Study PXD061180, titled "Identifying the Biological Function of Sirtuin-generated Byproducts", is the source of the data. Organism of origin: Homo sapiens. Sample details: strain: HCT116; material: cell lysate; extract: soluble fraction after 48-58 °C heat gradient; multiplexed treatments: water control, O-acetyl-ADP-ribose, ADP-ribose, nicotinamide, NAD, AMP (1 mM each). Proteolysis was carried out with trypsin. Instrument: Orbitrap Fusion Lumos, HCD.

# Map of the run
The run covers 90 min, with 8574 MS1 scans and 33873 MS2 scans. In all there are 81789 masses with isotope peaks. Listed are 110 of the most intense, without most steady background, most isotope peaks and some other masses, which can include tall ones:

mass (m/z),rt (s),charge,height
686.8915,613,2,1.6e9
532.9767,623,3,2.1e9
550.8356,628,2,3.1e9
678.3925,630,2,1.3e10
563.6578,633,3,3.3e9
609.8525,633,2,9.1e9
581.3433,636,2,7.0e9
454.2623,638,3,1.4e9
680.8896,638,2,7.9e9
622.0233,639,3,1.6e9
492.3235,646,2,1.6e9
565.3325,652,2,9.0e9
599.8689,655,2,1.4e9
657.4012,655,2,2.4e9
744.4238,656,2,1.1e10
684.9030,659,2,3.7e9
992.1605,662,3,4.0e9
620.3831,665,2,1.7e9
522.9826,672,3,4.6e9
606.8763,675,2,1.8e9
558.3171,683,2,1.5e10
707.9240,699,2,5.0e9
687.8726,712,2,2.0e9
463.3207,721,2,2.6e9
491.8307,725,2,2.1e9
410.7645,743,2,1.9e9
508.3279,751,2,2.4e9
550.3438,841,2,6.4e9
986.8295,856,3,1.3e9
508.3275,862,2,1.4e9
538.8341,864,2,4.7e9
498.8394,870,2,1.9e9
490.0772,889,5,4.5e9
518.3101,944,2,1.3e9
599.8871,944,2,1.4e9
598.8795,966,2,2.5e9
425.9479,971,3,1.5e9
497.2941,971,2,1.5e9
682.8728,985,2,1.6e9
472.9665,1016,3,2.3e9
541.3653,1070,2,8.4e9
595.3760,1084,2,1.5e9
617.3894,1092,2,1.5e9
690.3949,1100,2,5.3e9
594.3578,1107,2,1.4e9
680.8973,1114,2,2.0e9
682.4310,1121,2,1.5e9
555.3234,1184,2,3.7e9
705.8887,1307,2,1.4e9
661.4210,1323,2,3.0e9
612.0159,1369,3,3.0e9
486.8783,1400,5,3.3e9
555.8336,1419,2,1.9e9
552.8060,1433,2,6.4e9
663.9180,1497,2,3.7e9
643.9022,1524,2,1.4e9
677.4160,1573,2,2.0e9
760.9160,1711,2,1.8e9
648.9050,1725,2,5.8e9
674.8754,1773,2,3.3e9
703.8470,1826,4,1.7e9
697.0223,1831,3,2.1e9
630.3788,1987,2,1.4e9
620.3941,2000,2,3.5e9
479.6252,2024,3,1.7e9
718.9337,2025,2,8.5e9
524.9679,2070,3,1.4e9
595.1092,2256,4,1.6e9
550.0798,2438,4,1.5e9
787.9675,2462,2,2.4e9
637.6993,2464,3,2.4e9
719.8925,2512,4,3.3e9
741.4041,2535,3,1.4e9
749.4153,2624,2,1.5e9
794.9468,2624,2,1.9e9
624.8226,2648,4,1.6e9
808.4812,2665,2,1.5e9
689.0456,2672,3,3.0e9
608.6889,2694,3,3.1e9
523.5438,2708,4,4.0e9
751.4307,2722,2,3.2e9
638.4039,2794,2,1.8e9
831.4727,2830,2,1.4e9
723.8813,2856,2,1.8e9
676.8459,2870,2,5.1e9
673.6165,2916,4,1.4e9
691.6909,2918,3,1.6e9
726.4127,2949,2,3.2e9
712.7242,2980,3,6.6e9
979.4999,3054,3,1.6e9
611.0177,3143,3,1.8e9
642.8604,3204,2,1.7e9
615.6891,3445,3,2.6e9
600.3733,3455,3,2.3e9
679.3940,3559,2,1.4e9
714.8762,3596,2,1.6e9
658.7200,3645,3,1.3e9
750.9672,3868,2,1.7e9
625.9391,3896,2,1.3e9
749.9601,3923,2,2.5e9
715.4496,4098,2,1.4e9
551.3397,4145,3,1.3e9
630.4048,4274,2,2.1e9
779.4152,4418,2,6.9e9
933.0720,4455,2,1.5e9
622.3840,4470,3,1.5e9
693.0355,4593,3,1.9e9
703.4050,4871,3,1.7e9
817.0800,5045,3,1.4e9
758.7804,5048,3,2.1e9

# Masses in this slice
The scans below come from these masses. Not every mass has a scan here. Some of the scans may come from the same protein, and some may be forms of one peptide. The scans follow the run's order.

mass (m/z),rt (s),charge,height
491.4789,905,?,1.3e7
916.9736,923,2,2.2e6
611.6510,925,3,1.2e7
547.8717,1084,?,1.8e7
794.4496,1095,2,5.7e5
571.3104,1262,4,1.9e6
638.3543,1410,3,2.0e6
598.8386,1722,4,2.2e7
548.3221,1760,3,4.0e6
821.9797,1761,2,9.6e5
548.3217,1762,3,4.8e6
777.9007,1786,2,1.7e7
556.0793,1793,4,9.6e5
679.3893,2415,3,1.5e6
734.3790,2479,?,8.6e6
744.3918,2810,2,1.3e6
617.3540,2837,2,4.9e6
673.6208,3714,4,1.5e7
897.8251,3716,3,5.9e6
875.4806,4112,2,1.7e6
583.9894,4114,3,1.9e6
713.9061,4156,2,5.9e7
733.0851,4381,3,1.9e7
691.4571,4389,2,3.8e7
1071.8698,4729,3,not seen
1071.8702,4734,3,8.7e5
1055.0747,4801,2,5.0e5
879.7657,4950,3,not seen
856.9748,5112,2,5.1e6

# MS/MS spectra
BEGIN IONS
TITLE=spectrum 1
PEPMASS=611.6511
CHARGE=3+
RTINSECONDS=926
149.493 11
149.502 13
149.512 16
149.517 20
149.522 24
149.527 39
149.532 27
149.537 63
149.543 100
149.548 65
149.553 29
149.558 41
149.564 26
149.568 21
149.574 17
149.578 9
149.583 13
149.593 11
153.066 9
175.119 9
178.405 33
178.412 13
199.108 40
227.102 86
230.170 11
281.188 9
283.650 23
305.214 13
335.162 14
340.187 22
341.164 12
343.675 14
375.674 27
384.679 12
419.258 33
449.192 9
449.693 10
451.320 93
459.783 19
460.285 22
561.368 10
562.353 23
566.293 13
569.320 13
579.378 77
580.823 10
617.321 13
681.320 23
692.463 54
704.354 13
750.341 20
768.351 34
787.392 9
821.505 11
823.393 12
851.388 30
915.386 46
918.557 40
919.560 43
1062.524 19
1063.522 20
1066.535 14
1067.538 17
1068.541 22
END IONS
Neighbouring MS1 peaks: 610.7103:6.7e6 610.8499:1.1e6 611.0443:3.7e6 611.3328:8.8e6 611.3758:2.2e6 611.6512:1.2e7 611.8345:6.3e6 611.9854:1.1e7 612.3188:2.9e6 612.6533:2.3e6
Peptide candidates:
- [+304.2071]-NM[+15.9949]DSM[+15.9949]PELQK[+304.2071] 0.99
Matched peaks:
y1 451.320
y2 579.378
y3 692.463
y4 821.505
y5 918.557
y5++ 459.783
b1 419.258
b2 566.293
b3 681.320
b4 768.351
b5 915.386
y2-H2O 561.368
y2-NH3 562.353
b3-CH4SO 617.321
b4-CH4SO 704.354
b4-H2O 750.341
b5-CH4SO 851.388
PEL internal 340.187
tag ion 305.214
y5++ isotope 460.285
y5 isotope 919.560

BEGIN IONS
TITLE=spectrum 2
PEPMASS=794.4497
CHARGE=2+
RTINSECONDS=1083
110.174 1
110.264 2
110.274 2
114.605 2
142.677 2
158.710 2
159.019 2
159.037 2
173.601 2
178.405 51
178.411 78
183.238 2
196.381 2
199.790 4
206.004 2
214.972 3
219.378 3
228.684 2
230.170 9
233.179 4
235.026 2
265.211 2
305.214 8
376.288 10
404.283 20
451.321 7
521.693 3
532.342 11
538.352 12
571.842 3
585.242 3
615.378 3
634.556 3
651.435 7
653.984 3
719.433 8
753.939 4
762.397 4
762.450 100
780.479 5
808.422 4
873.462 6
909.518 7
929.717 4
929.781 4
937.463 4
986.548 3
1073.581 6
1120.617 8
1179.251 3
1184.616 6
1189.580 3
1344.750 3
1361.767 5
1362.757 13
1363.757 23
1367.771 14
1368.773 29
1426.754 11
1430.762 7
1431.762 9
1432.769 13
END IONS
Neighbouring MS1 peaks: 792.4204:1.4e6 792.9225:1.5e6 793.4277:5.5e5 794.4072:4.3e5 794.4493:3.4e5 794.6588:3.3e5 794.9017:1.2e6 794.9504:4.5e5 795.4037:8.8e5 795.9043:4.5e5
Peptide candidates:
- [+304.2071]-VQM[+15.9949]EELSK[+304.2071] 0.99
Matched peaks:
y1 451.321
y2 538.352
y3 651.435
y4 780.479
y5 909.518
y7 1184.616
b1 404.283
b2 532.342
b4 808.422
b5 937.463
y7-CH4SO 1120.617
b3-CH4SO 615.378
b5-CH4SO 873.462
b6-CH4SO 986.548
b7-CH4SO 1073.581
a1 376.288
p-CH4SO++ 762.450
tag ion 305.214

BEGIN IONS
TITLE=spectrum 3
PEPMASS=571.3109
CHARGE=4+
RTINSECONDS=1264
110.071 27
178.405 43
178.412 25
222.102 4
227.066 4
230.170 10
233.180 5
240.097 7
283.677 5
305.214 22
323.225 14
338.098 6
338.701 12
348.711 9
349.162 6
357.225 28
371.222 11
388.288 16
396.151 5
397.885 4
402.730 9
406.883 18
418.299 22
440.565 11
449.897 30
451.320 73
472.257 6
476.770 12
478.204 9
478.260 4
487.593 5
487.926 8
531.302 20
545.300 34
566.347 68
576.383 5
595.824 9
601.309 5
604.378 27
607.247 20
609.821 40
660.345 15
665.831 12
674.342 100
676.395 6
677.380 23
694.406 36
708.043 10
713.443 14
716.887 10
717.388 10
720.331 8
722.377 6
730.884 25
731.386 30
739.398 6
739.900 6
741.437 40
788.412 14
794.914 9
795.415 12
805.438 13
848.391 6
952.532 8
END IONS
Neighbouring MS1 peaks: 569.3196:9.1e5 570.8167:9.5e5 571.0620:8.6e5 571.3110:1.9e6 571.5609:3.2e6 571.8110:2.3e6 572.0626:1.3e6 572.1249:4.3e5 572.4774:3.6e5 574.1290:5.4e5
Peptide candidates:
- [+304.2071]-LWHPNHEELQQDK[+304.2071] 0.99
Matched peaks:
y1 451.320
y2 566.347
y2++ 283.677
y3 694.406
b1 418.299
b2 604.378
b3 741.437
b3++ 371.222
b5 952.532
b5++ 476.770
b6++ 545.300
b7++ 609.821
b7+++ 406.883
b8++ 674.342
b8+++ 449.897
b9++ 730.884
b9+++ 487.593
b10++ 794.914
y3-H2O 676.395
y3-NH3 677.380
y3-H2O++ 338.701
y4-NH3 805.438
y4-H2O++ 402.730
b7-NH3++ 601.309
b8-NH3++ 665.831
b9-NH3++ 722.377
a2 576.383
a3 713.443
HPN internal 349.162
HEE internal 396.151
PNHE internal 478.204
PNHEE internal 607.247
PNHEEL internal 720.331
imm(H) 110.071
tag ion 305.214
b9+++ isotope 487.926
b9++ isotope 731.386
b10++ isotope 795.415

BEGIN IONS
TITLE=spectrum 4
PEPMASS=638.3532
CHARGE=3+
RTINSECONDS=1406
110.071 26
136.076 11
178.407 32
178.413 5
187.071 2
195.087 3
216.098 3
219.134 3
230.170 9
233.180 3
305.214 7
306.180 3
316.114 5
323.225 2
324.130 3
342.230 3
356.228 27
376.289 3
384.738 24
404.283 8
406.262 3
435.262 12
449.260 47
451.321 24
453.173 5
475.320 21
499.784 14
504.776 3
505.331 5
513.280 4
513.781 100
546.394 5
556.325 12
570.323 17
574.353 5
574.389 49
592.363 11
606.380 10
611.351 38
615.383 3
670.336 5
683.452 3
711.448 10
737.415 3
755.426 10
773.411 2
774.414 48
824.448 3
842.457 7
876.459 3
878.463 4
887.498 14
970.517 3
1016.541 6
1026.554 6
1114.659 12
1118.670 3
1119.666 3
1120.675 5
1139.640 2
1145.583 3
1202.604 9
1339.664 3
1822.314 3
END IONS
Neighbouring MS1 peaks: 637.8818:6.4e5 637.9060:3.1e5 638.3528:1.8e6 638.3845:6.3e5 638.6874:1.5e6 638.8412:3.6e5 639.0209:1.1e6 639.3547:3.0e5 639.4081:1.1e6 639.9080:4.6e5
Peptide candidates:
- [+304.2071]-VAVHGEEIYC[+57.0215]K[+304.2071] 0.99
Matched peaks:
y1 451.321
y2 611.351
y2++ 306.180
y3 774.414
y4 887.498
y5 1016.541
y6 1145.583
y7 1202.604
y8 1339.664
y8++ 670.336
b1 404.283
b2 475.320
b3 574.389
b4 711.448
b4++ 356.228
b5++ 384.738
b6++ 449.260
b7 1026.554
b7++ 513.781
b8 1139.640
b8++ 570.323
b7-H2O++ 504.776
a1 376.289
a3 546.394
a4 683.452
GE internal 187.071
HG internal 195.087
GEE internal 316.114
HGE internal 324.130
HGEE internal 453.173
imm(H) 110.071
imm(Y) 136.076
tag ion 305.214

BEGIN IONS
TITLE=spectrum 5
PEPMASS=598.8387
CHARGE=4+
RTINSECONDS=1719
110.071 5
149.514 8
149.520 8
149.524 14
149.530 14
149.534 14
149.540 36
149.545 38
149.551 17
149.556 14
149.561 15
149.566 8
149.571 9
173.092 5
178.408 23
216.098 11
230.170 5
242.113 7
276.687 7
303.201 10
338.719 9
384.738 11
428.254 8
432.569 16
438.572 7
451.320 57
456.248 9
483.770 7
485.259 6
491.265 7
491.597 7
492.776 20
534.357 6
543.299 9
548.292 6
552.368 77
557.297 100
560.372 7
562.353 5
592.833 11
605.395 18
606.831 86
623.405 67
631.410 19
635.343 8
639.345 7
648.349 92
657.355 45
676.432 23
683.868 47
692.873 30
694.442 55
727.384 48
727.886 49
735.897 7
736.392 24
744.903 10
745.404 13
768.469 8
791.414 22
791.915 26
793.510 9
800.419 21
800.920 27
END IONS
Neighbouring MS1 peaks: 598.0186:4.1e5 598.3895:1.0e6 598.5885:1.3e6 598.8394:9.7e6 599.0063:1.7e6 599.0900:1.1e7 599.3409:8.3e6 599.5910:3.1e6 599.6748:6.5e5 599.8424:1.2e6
Peptide candidates:
- [+304.2071]-AALAHSEEVTASQVAATK[+304.2071] 0.99
Matched peaks:
y1 451.320
y2 552.368
y2++ 276.687
y3 623.405
y4 694.442
y5 793.510
b3 560.372
b4 631.410
b5 768.469
b5++ 384.738
b6++ 428.254
b7++ 492.776
b8++ 557.297
b9++ 606.831
b10++ 657.355
b11++ 692.873
b12++ 736.392
b13++ 800.419
y2-H2O 534.357
y3-H2O 605.395
y3-H2O++ 303.201
y4-H2O 676.432
y4-H2O++ 338.719
b7-H2O++ 483.770
b8-H2O++ 548.292
b10-H2O++ 648.349
b11-H2O++ 683.868
b12-H2O++ 727.384
b13-H2O++ 791.414
TA internal 173.092
SQ internal 216.098
imm(H) 110.071
b12-H2O++ isotope 727.886
b13-H2O++ isotope 791.915
b13++ isotope 800.920

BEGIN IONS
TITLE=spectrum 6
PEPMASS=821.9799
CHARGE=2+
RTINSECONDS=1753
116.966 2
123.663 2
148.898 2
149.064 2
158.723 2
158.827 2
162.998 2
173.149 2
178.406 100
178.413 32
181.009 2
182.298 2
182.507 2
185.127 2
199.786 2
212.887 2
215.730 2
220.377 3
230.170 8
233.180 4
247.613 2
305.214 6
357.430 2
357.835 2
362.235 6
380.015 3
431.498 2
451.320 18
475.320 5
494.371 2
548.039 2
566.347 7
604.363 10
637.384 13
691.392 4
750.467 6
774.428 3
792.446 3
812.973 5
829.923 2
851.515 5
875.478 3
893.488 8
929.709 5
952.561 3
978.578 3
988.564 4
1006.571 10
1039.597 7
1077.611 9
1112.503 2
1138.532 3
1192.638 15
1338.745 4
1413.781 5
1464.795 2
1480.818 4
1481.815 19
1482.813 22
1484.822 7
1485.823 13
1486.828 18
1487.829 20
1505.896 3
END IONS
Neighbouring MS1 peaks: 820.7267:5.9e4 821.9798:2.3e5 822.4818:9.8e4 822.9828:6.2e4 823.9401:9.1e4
Peptide candidates:
- [+304.2071]-GLESTTLADK[+304.2071] 0.99
Matched peaks:
y1 451.320
y2 566.347
y3 637.384
y4 750.467
y5 851.515
y6 952.561
y7 1039.597
b1 362.235
b2 475.320
b3 604.363
b4 691.392
b5 792.446
b6 893.488
b7 1006.571
b8 1077.611
b9 1192.638
b5-H2O 774.428
b6-H2O 875.478
b7-H2O 988.564
a7 978.578
p-H2O++ 812.973
tag ion 305.214

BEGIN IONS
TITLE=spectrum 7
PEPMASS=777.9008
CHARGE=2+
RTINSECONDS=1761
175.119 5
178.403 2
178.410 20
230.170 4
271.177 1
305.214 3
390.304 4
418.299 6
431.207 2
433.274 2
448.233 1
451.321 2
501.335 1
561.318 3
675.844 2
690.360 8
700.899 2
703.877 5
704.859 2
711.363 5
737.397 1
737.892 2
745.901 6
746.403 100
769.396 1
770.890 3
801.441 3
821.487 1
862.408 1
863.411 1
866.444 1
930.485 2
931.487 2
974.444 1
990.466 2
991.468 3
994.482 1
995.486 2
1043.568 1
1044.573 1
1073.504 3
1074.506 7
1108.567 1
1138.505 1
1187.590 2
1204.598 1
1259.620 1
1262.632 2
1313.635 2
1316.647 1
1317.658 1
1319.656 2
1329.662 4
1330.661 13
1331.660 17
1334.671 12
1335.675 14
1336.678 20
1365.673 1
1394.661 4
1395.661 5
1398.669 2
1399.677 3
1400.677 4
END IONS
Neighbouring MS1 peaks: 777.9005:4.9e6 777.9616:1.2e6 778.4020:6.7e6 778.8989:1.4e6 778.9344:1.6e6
Peptide candidates:
- [+304.2071]-LM[+15.9949]QGDEIC[+57.0215]LR 0.90
Matched peaks:
y1 175.119
y3 448.233
y4 561.318
y5 690.360
y7 862.408
y8 990.466
b1 418.299
b6 994.482
y2-NH3 271.177
y3-NH3 431.207
y9-CH4SO 1073.504
b2-CH4SO 501.335
b5-CH4SO 801.441
b6-CH4SO 930.485
b7-CH4SO 1043.568
a1 390.304
p-CH4SO++ 745.901
tag ion 305.214
y7 isotope 863.411
b6-CH4SO isotope 931.487
b7-CH4SO isotope 1044.573

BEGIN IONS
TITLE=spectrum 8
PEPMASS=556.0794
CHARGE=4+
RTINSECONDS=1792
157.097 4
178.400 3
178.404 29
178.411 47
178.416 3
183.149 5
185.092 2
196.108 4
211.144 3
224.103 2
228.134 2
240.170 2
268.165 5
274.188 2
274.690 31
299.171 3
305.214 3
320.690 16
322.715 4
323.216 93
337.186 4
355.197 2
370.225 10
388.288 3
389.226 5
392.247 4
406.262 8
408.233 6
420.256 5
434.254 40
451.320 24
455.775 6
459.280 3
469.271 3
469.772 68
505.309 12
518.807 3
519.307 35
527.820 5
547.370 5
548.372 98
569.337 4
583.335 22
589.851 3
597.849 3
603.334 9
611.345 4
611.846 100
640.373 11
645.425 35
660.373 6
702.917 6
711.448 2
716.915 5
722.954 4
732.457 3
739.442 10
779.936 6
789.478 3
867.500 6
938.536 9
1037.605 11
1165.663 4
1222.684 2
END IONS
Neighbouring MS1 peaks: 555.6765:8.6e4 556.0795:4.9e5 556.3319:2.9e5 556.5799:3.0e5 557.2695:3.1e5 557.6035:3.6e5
Peptide candidates:
- [+304.2071]-TPHVQAVQGPLGSPPK[+304.2071] 0.99
Matched peaks:
y1 451.320
y2 548.372
y2++ 274.690
y3 645.425
y3++ 323.216
y4 732.457
y5 789.478
b1 406.262
b3 640.373
b3++ 320.690
b4 739.442
b4++ 370.225
b5 867.500
b5++ 434.254
b6 938.536
b6++ 469.772
b7 1037.605
b7++ 519.307
b8 1165.663
b8++ 583.335
b9 1222.684
b9++ 611.846
b10++ 660.373
b11++ 716.915
b9-NH3++ 603.334
b13-H2O++ 779.936
a4 711.448
SP-CO internal 157.097
PL-CO internal 183.149
SP internal 185.092
PL internal 211.144
VQ internal 228.134
GPL internal 268.165
VQA internal 299.171
PLGS internal 355.197
tag ion 305.214

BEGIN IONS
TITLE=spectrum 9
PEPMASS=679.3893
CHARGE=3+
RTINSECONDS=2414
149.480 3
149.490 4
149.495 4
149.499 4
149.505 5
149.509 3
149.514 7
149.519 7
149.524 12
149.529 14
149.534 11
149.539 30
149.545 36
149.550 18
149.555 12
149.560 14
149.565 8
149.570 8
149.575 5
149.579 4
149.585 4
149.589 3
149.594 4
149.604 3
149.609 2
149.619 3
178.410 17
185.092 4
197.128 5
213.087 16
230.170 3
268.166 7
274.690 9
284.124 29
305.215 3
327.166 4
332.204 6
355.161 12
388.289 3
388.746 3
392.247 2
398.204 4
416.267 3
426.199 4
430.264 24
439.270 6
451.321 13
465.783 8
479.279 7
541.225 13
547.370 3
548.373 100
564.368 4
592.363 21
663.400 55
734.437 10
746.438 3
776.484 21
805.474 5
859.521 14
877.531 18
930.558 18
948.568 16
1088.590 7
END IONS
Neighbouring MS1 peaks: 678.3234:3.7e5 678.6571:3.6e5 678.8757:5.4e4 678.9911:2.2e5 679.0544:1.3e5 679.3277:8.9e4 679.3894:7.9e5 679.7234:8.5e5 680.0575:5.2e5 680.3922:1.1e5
Peptide candidates:
- [+304.2071]-SSIALTAPDAAADPK[+304.2071] 0.99
Matched peaks:
y1 451.321
y2 548.373
y2++ 274.690
y3++ 332.204
y4 734.437
y5 805.474
y8 1088.590
b1 392.247
b2 479.279
b3 592.363
b4 663.400
b5 776.484
b6 877.531
b7 948.568
b6-H2O 859.521
b7-H2O 930.558
a3 564.368
PD-CO internal 185.092
PD internal 213.087
APD internal 284.124
APDA internal 355.161
PDAAA internal 426.199
PDAAAD internal 541.225
tag ion 305.215

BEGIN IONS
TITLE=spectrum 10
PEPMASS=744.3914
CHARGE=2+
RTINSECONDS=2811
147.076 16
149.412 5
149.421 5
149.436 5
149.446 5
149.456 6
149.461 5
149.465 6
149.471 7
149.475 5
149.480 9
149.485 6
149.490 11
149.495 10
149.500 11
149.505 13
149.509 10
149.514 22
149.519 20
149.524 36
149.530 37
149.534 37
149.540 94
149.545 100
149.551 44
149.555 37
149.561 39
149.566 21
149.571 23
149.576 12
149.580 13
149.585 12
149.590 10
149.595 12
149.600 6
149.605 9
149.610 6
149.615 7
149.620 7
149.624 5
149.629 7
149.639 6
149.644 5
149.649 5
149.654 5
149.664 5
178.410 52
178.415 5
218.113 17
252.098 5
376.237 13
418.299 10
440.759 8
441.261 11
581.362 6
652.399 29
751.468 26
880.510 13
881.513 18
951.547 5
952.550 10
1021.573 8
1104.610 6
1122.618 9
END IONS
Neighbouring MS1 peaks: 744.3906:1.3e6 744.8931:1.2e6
Peptide candidates:
- [+304.2071]-IYAVEASTMAQ 0.90
Matched peaks:
y1 147.076
y2 218.113
b1 418.299
b2 581.362
b3 652.399
b4 751.468
b5 880.510
b6 951.547

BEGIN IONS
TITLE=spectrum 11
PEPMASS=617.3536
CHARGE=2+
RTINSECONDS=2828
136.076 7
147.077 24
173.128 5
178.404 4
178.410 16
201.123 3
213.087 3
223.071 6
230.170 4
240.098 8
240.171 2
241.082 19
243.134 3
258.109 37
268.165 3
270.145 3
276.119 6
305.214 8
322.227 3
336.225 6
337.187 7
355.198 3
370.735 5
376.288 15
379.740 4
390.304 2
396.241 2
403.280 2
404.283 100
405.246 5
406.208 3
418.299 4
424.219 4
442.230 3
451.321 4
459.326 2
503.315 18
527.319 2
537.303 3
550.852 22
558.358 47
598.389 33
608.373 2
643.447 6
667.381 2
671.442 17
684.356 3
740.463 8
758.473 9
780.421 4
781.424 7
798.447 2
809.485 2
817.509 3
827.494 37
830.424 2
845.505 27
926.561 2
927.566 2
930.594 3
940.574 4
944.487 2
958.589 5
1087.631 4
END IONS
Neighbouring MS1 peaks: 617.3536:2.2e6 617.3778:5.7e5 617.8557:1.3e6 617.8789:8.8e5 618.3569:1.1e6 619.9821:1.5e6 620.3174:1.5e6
Peptide candidates:
- [+304.2071]-VPGISSIEQ 0.99
Matched peaks:
y1 147.077
y2 276.119
y8 830.424
b1 404.283
b3 558.358
b4 671.442
b5 758.473
b6 845.505
b7 958.589
b8 1087.631
y2-H2O 258.109
b5-H2O 740.463
b6-H2O 827.494
b7-H2O 940.574
a1 376.288
a4 643.447
a6 817.509
a7 930.594
IS-CO internal 173.128
IS internal 201.123
IE internal 243.134
PGI internal 268.165
PGIS internal 355.198
PGISS internal 442.230
tag ion 305.214

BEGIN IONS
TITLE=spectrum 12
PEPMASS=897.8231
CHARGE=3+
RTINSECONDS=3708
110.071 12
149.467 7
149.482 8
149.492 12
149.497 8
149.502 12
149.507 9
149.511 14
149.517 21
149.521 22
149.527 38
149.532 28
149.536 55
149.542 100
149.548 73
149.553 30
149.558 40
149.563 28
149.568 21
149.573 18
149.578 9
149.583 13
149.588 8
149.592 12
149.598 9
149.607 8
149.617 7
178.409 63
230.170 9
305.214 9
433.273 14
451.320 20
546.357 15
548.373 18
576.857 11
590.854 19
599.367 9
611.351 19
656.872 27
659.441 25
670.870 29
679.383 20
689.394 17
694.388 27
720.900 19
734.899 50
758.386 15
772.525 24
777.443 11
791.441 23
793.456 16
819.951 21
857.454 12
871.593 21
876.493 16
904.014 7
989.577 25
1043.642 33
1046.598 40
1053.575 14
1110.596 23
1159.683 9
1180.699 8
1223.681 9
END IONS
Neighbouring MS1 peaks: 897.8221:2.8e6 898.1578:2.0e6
Peptide candidates:
- [+304.2071]-QLILVGDHC[+57.0215]QLGPVVM[+15.9949]C[+57.0215]K[+304.2071] 0.99
Matched peaks:
y1 451.320
y2 611.351
y3 758.386
y4 857.454
y6 1053.575
y7 1110.596
y8 1223.681
b1 433.273
b2 546.357
b3 659.441
b4 772.525
b5 871.593
b7 1043.642
b8 1180.699
b8++ 590.854
b9++ 670.870
b10++ 734.899
b11++ 791.441
b12++ 819.951
y3-CH4SO 694.388
y4-CH4SO 793.456
y6-CH4SO 989.577
y7-CH4SO 1046.598
y8-CH4SO 1159.683
p-CH4SO+++ 876.493
imm(H) 110.071
tag ion 305.214

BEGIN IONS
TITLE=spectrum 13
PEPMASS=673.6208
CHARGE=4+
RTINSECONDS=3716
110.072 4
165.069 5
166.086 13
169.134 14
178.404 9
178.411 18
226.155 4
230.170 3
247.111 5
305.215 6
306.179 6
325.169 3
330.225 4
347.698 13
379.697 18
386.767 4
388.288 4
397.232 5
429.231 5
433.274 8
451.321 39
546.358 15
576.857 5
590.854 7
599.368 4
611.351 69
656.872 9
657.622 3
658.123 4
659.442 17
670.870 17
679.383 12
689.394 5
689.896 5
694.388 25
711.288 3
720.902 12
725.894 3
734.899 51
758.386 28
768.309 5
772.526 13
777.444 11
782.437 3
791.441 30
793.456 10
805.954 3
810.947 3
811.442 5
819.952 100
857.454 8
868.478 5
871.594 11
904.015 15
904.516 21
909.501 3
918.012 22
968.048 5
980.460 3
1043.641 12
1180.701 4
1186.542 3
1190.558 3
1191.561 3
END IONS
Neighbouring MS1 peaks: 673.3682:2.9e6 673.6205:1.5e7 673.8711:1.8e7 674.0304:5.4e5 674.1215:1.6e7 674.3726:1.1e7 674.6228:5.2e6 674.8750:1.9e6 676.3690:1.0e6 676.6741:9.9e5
The same neutral mass as scan 12, in a different charge state and at about the same time. Shared peaks include scan 12's b9++, b10++, b11++, b12++, y1, y2, y3 and y4.
Peptide candidates:
- [+304.2071]-QLILVGDHC[+57.0215]QLGPVVM[+15.9949]C[+57.0215]K[+304.2071] 0.99
Matched peaks:
y1 451.321
y2 611.351
y2++ 306.179
y3 758.386
y3++ 379.697
y4 857.454
y4++ 429.231
b1 433.274
b2 546.358
b3 659.442
b4 772.526
b5 871.594
b7 1043.641
b8 1180.701
b8++ 590.854
b9++ 670.870
b10++ 734.899
b11++ 791.441
b12++ 819.952
b13++ 868.478
b14++ 918.012
y3-CH4SO 694.388
y3-CH4SO++ 347.698
y4-CH4SO 793.456
y4-CH4SO++ 397.232
b10-H2O++ 725.894
b11-H2O++ 782.437
b12-H2O++ 810.947
b12-NH3++ 811.442
b14-NH3++ 909.501
p-CH4SO++++ 657.622
VM[+15.9949] internal 247.111
imm(H) 110.072
tag ion 305.215

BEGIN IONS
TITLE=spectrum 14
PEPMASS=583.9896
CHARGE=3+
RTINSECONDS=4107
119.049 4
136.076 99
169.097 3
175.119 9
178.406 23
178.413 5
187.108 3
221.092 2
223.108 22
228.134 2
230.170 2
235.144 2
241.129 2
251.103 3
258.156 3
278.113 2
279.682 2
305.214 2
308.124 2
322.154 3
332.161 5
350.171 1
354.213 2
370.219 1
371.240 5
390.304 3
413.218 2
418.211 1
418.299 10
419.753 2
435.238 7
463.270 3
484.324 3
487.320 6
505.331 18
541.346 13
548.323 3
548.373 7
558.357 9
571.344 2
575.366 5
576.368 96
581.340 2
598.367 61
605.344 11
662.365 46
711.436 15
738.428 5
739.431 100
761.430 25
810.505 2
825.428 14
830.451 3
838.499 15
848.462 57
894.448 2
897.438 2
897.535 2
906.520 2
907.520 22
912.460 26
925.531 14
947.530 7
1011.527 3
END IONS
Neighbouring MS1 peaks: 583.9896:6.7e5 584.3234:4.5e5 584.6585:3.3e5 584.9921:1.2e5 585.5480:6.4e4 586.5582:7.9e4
Peptide candidates:
- [+304.2071]-LSAYVSYGGLLM[+15.9949]R 0.99
Matched peaks:
y1 175.119
y2 322.154
y3 435.238
y4 548.323
y5 605.344
y6 662.365
y7 825.428
y7++ 413.218
y8 912.460
y9 1011.527
b1 418.299
b2 505.331
b3 576.368
b4 739.431
b5 838.499
b6 925.531
y2-CH4SO 258.156
y3-CH4SO 371.240
y3-NH3 418.211
y4-CH4SO 484.324
y5-CH4SO 541.346
y6-CH4SO 598.367
y7-CH4SO 761.430
y8-CH4SO 848.462
y8-H2O 894.448
y9-CH4SO 947.530
b2-H2O 487.320
b3-H2O 558.357
b6-H2O 907.520
a1 390.304
a3 548.373
a4 711.436
a5 810.505
a6 897.535
VS-H2O internal 169.097
VS internal 187.108
YG internal 221.092
SY-CO internal 223.108
GGL internal 228.134
SY internal 251.103
YGG internal 278.113
SYG internal 308.124
YVS-H2O internal 332.161
YVS internal 350.171
imm(Y) 136.076
tag ion 305.214

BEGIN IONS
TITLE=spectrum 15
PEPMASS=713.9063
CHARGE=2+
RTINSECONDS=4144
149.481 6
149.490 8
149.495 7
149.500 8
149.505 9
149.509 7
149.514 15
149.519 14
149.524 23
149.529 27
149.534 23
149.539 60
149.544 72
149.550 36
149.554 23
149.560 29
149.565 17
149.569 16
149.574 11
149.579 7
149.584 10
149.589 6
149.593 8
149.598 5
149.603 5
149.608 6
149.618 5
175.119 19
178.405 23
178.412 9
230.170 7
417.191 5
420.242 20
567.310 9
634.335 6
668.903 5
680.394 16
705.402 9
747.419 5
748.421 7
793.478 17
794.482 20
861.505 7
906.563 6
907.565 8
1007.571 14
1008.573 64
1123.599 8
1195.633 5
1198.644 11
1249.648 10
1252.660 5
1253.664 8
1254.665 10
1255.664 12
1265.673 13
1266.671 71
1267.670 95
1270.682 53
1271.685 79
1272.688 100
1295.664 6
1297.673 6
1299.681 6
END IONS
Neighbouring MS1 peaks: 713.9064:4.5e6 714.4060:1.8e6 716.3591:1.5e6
Peptide candidates:
- [+304.2071]-DFIILSC[+57.0215]VR 0.90
Matched peaks:
y1 175.119
y5 634.335
y6 747.419
y8 1007.571
b1 420.242
b2 567.310
b3 680.394
b4 793.478
b5 906.563
y3-NH3 417.191

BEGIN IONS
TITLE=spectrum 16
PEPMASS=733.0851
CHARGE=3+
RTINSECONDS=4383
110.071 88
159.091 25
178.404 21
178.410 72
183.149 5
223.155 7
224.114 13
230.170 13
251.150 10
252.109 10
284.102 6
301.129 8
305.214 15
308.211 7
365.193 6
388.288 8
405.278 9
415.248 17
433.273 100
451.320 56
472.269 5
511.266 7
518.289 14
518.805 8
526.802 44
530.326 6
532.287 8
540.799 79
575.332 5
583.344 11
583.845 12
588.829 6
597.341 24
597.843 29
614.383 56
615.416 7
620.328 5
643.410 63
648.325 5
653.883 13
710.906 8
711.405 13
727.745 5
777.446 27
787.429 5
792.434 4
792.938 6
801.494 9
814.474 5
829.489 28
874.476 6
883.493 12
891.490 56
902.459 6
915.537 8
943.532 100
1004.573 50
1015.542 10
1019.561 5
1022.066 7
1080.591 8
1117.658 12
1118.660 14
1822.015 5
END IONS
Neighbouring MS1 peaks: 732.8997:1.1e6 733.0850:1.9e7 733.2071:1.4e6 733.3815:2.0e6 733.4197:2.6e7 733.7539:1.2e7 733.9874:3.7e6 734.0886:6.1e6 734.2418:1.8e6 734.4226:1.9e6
Peptide candidates:
- [+304.2071]-QPLWNHLLNYYK[+304.2071] 0.99
Matched peaks:
y1 451.320
y2 614.383
y3 777.446
y4 891.490
y5 1004.573
y6 1117.658
b1 433.273
b2 530.326
b3 643.410
b4 829.489
b5 943.532
b6 1080.591
b6++ 540.799
b7++ 597.341
b8++ 653.883
b9++ 710.906
b10++ 792.434
b6-NH3++ 532.287
b7-NH3++ 588.829
a1 405.278
a3 615.416
a4 801.494
a5 915.537
HL-CO internal 223.155
NH-CO internal 224.114
HL internal 251.150
NH internal 252.109
WN internal 301.129
NHL internal 365.193
PLWN internal 511.266
PLWNH internal 648.325
imm(H) 110.071
imm(W) 159.091
tag ion 305.214
b7++ isotope 597.843
b9++ isotope 711.405
b10++ isotope 792.938
y6 isotope 1118.660

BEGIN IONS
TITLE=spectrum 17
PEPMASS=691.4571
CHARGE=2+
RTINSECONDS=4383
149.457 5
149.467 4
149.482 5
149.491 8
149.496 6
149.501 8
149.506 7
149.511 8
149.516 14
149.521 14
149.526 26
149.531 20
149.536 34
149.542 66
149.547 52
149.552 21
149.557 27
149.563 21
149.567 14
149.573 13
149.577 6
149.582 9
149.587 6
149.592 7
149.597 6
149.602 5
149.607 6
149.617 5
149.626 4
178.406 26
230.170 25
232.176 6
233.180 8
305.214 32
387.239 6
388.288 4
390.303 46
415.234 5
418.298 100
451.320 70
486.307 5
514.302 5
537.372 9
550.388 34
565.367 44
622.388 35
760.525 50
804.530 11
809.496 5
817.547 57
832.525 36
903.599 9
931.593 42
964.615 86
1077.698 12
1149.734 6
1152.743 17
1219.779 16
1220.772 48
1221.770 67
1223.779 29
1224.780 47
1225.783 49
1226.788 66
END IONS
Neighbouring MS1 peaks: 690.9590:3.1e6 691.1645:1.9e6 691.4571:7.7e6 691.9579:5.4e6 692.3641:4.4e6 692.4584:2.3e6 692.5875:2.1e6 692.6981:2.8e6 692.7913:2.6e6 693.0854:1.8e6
Peptide candidates:
- [+304.2071]-IFGPLVK[+304.2071] 0.95
Matched peaks:
y1 451.320
y2 550.388
y4 760.525
y5 817.547
y6 964.615
b1 418.298
b2 565.367
b3 622.388
b5 832.525
b6 931.593
a1 390.303
a2 537.372
a5 804.530
a6 903.599
FGPL internal 415.234
tag ion 305.214

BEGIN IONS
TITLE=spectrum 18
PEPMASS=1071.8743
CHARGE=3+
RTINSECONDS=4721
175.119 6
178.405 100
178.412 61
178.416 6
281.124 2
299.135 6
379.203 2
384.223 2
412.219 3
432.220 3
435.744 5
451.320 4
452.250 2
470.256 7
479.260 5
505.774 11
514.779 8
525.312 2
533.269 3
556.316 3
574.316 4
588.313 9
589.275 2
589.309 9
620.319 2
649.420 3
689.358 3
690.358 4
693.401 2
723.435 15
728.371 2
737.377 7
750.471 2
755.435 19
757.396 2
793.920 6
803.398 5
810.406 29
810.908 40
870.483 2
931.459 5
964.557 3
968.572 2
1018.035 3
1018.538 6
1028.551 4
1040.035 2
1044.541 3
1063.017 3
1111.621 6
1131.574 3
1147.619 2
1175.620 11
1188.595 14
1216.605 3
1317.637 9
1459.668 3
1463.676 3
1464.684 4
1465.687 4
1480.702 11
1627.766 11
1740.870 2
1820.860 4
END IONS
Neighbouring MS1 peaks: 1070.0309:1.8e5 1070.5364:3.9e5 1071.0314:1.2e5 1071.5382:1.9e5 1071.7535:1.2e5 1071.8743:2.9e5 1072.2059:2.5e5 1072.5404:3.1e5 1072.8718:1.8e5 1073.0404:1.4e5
Peptide candidates:
- [+304.2071]-M[+15.9949]HPALSAFPSNIFYEGSLQNGVTAADR 0.99
Matched peaks:
y1 175.119
y4 432.220
y5 533.269
y7 689.358
y8 803.398
y9 931.459
y10 1044.541
y11 1131.574
y12 1188.595
y13 1317.637
y14 1480.702
y15 1627.766
b1 452.250
b2 589.309
b4 757.396
b4++ 379.203
b5 870.483
b5++ 435.744
b6++ 479.260
b7 1028.551
b7++ 514.779
b8 1175.620
b8++ 588.313
b11++ 737.377
b12++ 793.920
y14-NH3 1463.676
b2-CH4SO 525.312
b4-CH4SO 693.401
b6-H2O++ 470.256
b7-CH4SO 964.557
b7-H2O++ 505.774
b8-CH4SO 1111.621
b11-H2O++ 728.371
a8 1147.619
PSN-H2O internal 281.124
PSN internal 299.135
PSNI internal 412.219
y14-NH3 isotope 1464.684
y14-NH3 2nd isotope 1465.687

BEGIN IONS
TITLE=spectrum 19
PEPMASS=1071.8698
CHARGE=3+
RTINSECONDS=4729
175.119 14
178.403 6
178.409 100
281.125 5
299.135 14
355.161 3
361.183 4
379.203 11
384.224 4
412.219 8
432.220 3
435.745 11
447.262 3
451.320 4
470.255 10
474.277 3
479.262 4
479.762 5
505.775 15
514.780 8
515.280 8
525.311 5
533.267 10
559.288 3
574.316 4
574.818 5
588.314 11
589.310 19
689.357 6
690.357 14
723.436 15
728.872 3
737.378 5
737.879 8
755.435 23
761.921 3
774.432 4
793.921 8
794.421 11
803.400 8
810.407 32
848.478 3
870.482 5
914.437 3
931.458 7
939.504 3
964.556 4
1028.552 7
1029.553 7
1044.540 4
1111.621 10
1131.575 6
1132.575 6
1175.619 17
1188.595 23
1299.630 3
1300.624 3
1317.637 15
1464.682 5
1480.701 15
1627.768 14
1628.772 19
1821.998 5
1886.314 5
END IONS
The same precursor as scan 18 and at about the same time. Shared peaks include that scan's y8, y9, y10, y11, y12, y13, y14 and y15.
Peptide candidates:
- [+304.2071]-M[+15.9949]HPALSAFPSNIFYEGSLQNGVTAADR 0.99
Matched peaks:
y1 175.119
y3 361.183
y4 432.220
y5 533.267
y7 689.357
y8 803.400
y9 931.458
y10 1044.540
y11 1131.575
y12 1188.595
y13 1317.637
y14 1480.701
y15 1627.768
b2 589.310
b4++ 379.203
b5 870.482
b5++ 435.745
b6++ 479.262
b7 1028.552
b7++ 514.780
b8 1175.619
b8++ 588.314
b11++ 737.378
b12++ 793.921
y9-NH3 914.437
y13-H2O 1299.630
b2-CH4SO 525.311
b6-H2O 939.504
b6-H2O++ 470.255
b7-CH4SO 964.556
b7-H2O++ 505.775
b8-CH4SO 1111.621
PSN-H2O internal 281.125
PSN internal 299.135
PSNI internal 412.219
PSNIF internal 559.288
b7++ isotope 515.280
b11++ isotope 737.879
b12++ isotope 794.421
b7 isotope 1029.553
y11 isotope 1132.575
y13-H2O isotope 1300.624
y15 isotope 1628.772

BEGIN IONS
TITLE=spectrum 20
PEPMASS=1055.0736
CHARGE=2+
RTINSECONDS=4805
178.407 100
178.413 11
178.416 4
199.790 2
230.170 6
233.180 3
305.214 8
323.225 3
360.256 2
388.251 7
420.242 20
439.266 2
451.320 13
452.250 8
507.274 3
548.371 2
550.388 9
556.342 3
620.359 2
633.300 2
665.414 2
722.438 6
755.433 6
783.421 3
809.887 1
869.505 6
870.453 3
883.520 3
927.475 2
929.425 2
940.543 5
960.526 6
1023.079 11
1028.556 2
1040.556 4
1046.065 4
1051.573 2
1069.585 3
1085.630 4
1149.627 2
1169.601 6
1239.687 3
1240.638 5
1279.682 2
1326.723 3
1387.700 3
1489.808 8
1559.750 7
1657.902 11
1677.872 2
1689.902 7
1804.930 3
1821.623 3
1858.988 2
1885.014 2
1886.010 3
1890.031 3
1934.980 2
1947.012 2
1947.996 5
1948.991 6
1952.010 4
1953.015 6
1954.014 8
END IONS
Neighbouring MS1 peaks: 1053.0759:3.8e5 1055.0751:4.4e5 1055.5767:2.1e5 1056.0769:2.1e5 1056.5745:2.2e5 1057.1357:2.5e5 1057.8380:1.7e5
Peptide candidates:
- [+304.2071]-N[+0.9840]SIYSGLEAFGDVK[+304.2071] 0.99
Matched peaks:
y1 451.320
y2 550.388
y3 665.414
y4 722.438
y5 869.505
y6 940.543
y7 1069.585
y9 1239.687
y10 1326.723
y13 1689.902
b1 420.242
b2 507.274
b3 620.359
b4 783.421
b5 870.453
b6 927.475
b7 1040.556
b8 1169.601
b9 1240.638
b10 1387.700
b12 1559.750
y7-H2O 1051.573
p-H2O++ 1046.065
tag ion 305.214

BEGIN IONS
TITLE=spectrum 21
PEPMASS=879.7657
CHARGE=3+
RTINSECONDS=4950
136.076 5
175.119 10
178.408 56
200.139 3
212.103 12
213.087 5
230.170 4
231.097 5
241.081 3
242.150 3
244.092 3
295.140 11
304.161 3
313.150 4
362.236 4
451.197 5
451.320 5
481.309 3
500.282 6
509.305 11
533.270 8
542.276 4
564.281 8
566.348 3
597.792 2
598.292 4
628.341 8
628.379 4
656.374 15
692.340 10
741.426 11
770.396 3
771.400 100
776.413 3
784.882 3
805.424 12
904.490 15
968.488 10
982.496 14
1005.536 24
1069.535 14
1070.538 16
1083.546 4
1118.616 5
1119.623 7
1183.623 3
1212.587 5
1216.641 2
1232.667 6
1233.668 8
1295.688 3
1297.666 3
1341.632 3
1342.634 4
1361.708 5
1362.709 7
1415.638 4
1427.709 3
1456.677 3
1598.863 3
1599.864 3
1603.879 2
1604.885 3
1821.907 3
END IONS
Peptide candidates:
- [+304.2071]-GFFDPNTEENLTYLQLM[+15.9949]ER 0.99
Matched peaks:
y1 175.119
y2 304.161
y3 451.197
y4 564.281
y5 692.340
y6 805.424
y7 968.488
y8 1069.535
b1 362.236
b2 509.305
b3 656.374
b4 771.400
b6 982.496
b7 1083.546
b8 1212.587
b9 1341.632
y4-CH4SO 500.282
y5-CH4SO 628.341
y6-CH4SO 741.426
y7-CH4SO 904.490
y8-CH4SO 1005.536
y9-CH4SO 1118.616
y10-CH4SO 1232.667
y11-CH4SO 1361.708
a2 481.309
a3 628.379
PN internal 212.103
DP internal 213.087
TE internal 231.097
LQ internal 242.150
EN internal 244.092
PNT-H2O internal 295.140
PNT internal 313.150
imm(Y) 136.076
y8 isotope 1070.538
y9-CH4SO isotope 1119.623
y10-CH4SO isotope 1233.668
b9 isotope 1342.634
y11-CH4SO isotope 1362.709

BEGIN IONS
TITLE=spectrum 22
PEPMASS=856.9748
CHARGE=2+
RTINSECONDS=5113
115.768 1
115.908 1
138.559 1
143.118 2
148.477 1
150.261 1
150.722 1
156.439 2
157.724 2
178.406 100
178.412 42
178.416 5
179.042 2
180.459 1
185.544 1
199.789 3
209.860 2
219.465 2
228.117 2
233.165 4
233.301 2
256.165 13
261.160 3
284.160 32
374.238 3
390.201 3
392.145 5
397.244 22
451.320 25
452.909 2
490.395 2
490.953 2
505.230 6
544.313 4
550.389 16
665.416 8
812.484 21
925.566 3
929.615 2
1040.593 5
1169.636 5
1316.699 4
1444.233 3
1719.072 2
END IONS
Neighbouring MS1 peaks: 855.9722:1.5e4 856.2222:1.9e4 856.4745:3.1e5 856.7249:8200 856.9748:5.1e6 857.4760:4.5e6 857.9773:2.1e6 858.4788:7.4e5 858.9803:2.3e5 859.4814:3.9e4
Peptide candidates:
- [+42.0106]-AGILFEDIFDVK[+304.2071] 0.99
Matched peaks:
y1 451.320
y2 550.389
y3 665.416
y4 812.484
y5 925.566
y6 1040.593
y7 1169.636
y8 1316.699
b3 284.160
b4 397.244
b5 544.313
a3 256.165
LF-CO internal 233.165
LF internal 261.160
LFE internal 390.201
FED internal 392.145
LFED internal 505.230

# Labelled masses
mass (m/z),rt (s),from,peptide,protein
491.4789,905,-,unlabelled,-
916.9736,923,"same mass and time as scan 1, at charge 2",[+304.2071]-NM[+15.9949]DSM[+15.9949]PELQK[+304.2071],UPF1
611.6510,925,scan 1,[+304.2071]-NM[+15.9949]DSM[+15.9949]PELQK[+304.2071],UPF1
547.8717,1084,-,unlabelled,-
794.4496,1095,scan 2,[+304.2071]-VQM[+15.9949]EELSK[+304.2071],PLEC
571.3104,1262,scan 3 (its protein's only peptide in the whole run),[+304.2071]-LWHPNHEELQQDK[+304.2071],TADA1 (rests on one peptide)
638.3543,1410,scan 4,[+304.2071]-VAVHGEEIYC[+57.0215]K[+304.2071],CSRP1
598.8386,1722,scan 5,[+304.2071]-AALAHSEEVTASQVAATK[+304.2071],PLEC
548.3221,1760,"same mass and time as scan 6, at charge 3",[+304.2071]-GLESTTLADK[+304.2071],CSRP1
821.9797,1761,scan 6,[+304.2071]-GLESTTLADK[+304.2071],CSRP1
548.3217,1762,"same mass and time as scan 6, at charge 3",[+304.2071]-GLESTTLADK[+304.2071],CSRP1
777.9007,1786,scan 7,[+304.2071]-LM[+15.9949]QGDEIC[+57.0215]LR,UPF1
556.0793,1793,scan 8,[+304.2071]-TPHVQAVQGPLGSPPK[+304.2071],PLEC
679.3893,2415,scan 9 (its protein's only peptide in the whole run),[+304.2071]-SSIALTAPDAAADPK[+304.2071],ARID1B (rests on one peptide)
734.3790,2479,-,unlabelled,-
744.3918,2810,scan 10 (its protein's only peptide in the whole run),[+304.2071]-IYAVEASTMAQ,CARM1 (rests on one peptide)
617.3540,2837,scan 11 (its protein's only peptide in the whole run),[+304.2071]-VPGISSIEQ,YTHDF3 (rests on one peptide)
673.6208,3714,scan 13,[+304.2071]-QLILVGDHC[+57.0215]QLGPVVM[+15.9949]C[+57.0215]K[+304.2071],UPF1
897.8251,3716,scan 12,[+304.2071]-QLILVGDHC[+57.0215]QLGPVVM[+15.9949]C[+57.0215]K[+304.2071],UPF1
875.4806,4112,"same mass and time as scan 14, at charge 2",[+304.2071]-LSAYVSYGGLLM[+15.9949]R,POLR2H
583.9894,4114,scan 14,[+304.2071]-LSAYVSYGGLLM[+15.9949]R,POLR2H
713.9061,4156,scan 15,[+304.2071]-DFIILSC[+57.0215]VR,UPF1
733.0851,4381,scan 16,[+304.2071]-QPLWNHLLNYYK[+304.2071],UPF1
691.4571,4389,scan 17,[+304.2071]-IFGPLVK[+304.2071],UPF1
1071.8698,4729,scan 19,[+304.2071]-M[+15.9949]HPALSAFPSNIFYEGSLQNGVTAADR,UPF1
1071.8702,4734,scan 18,[+304.2071]-M[+15.9949]HPALSAFPSNIFYEGSLQNGVTAADR,UPF1
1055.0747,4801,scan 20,[+304.2071]-N[+0.9840]SIYSGLEAFGDVK[+304.2071],HMGCS1
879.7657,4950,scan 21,[+304.2071]-GFFDPNTEENLTYLQLM[+15.9949]ER,PLEC
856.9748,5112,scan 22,[+42.0106]-AGILFEDIFDVK[+304.2071],POLR2H

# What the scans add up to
- Scans 1, 7, 12, 13, 15, 16, 17, 18 and 19: 7 peptides of Regulator of nonsense transcripts 1 (UPF1, Q92900). These scans cover residues 305-311, 367-376, 578-587, 667-684, 715-741, 846-854 and 893-904 of its 1129 residues.
- Scans 2, 5, 8 and 21: 4 peptides of Plectin (PLEC, Q15149). These scans cover residues 113-128, 2372-2379, 2744-2761 and 4226-4244 of its 4684 residues.
- Scans 4 and 6: 2 peptides of Cysteine and glycine-rich protein 1 (CSRP1, P21291). These scans cover residues 49-59 and 152-161 of its 193 residues.
- Scans 14 and 22: 2 peptides of DNA-directed RNA polymerases I, II, and III subunit RPABC3 (POLR2H, P52434). These scans cover residues 2-13 and 112-124 of its 150 residues.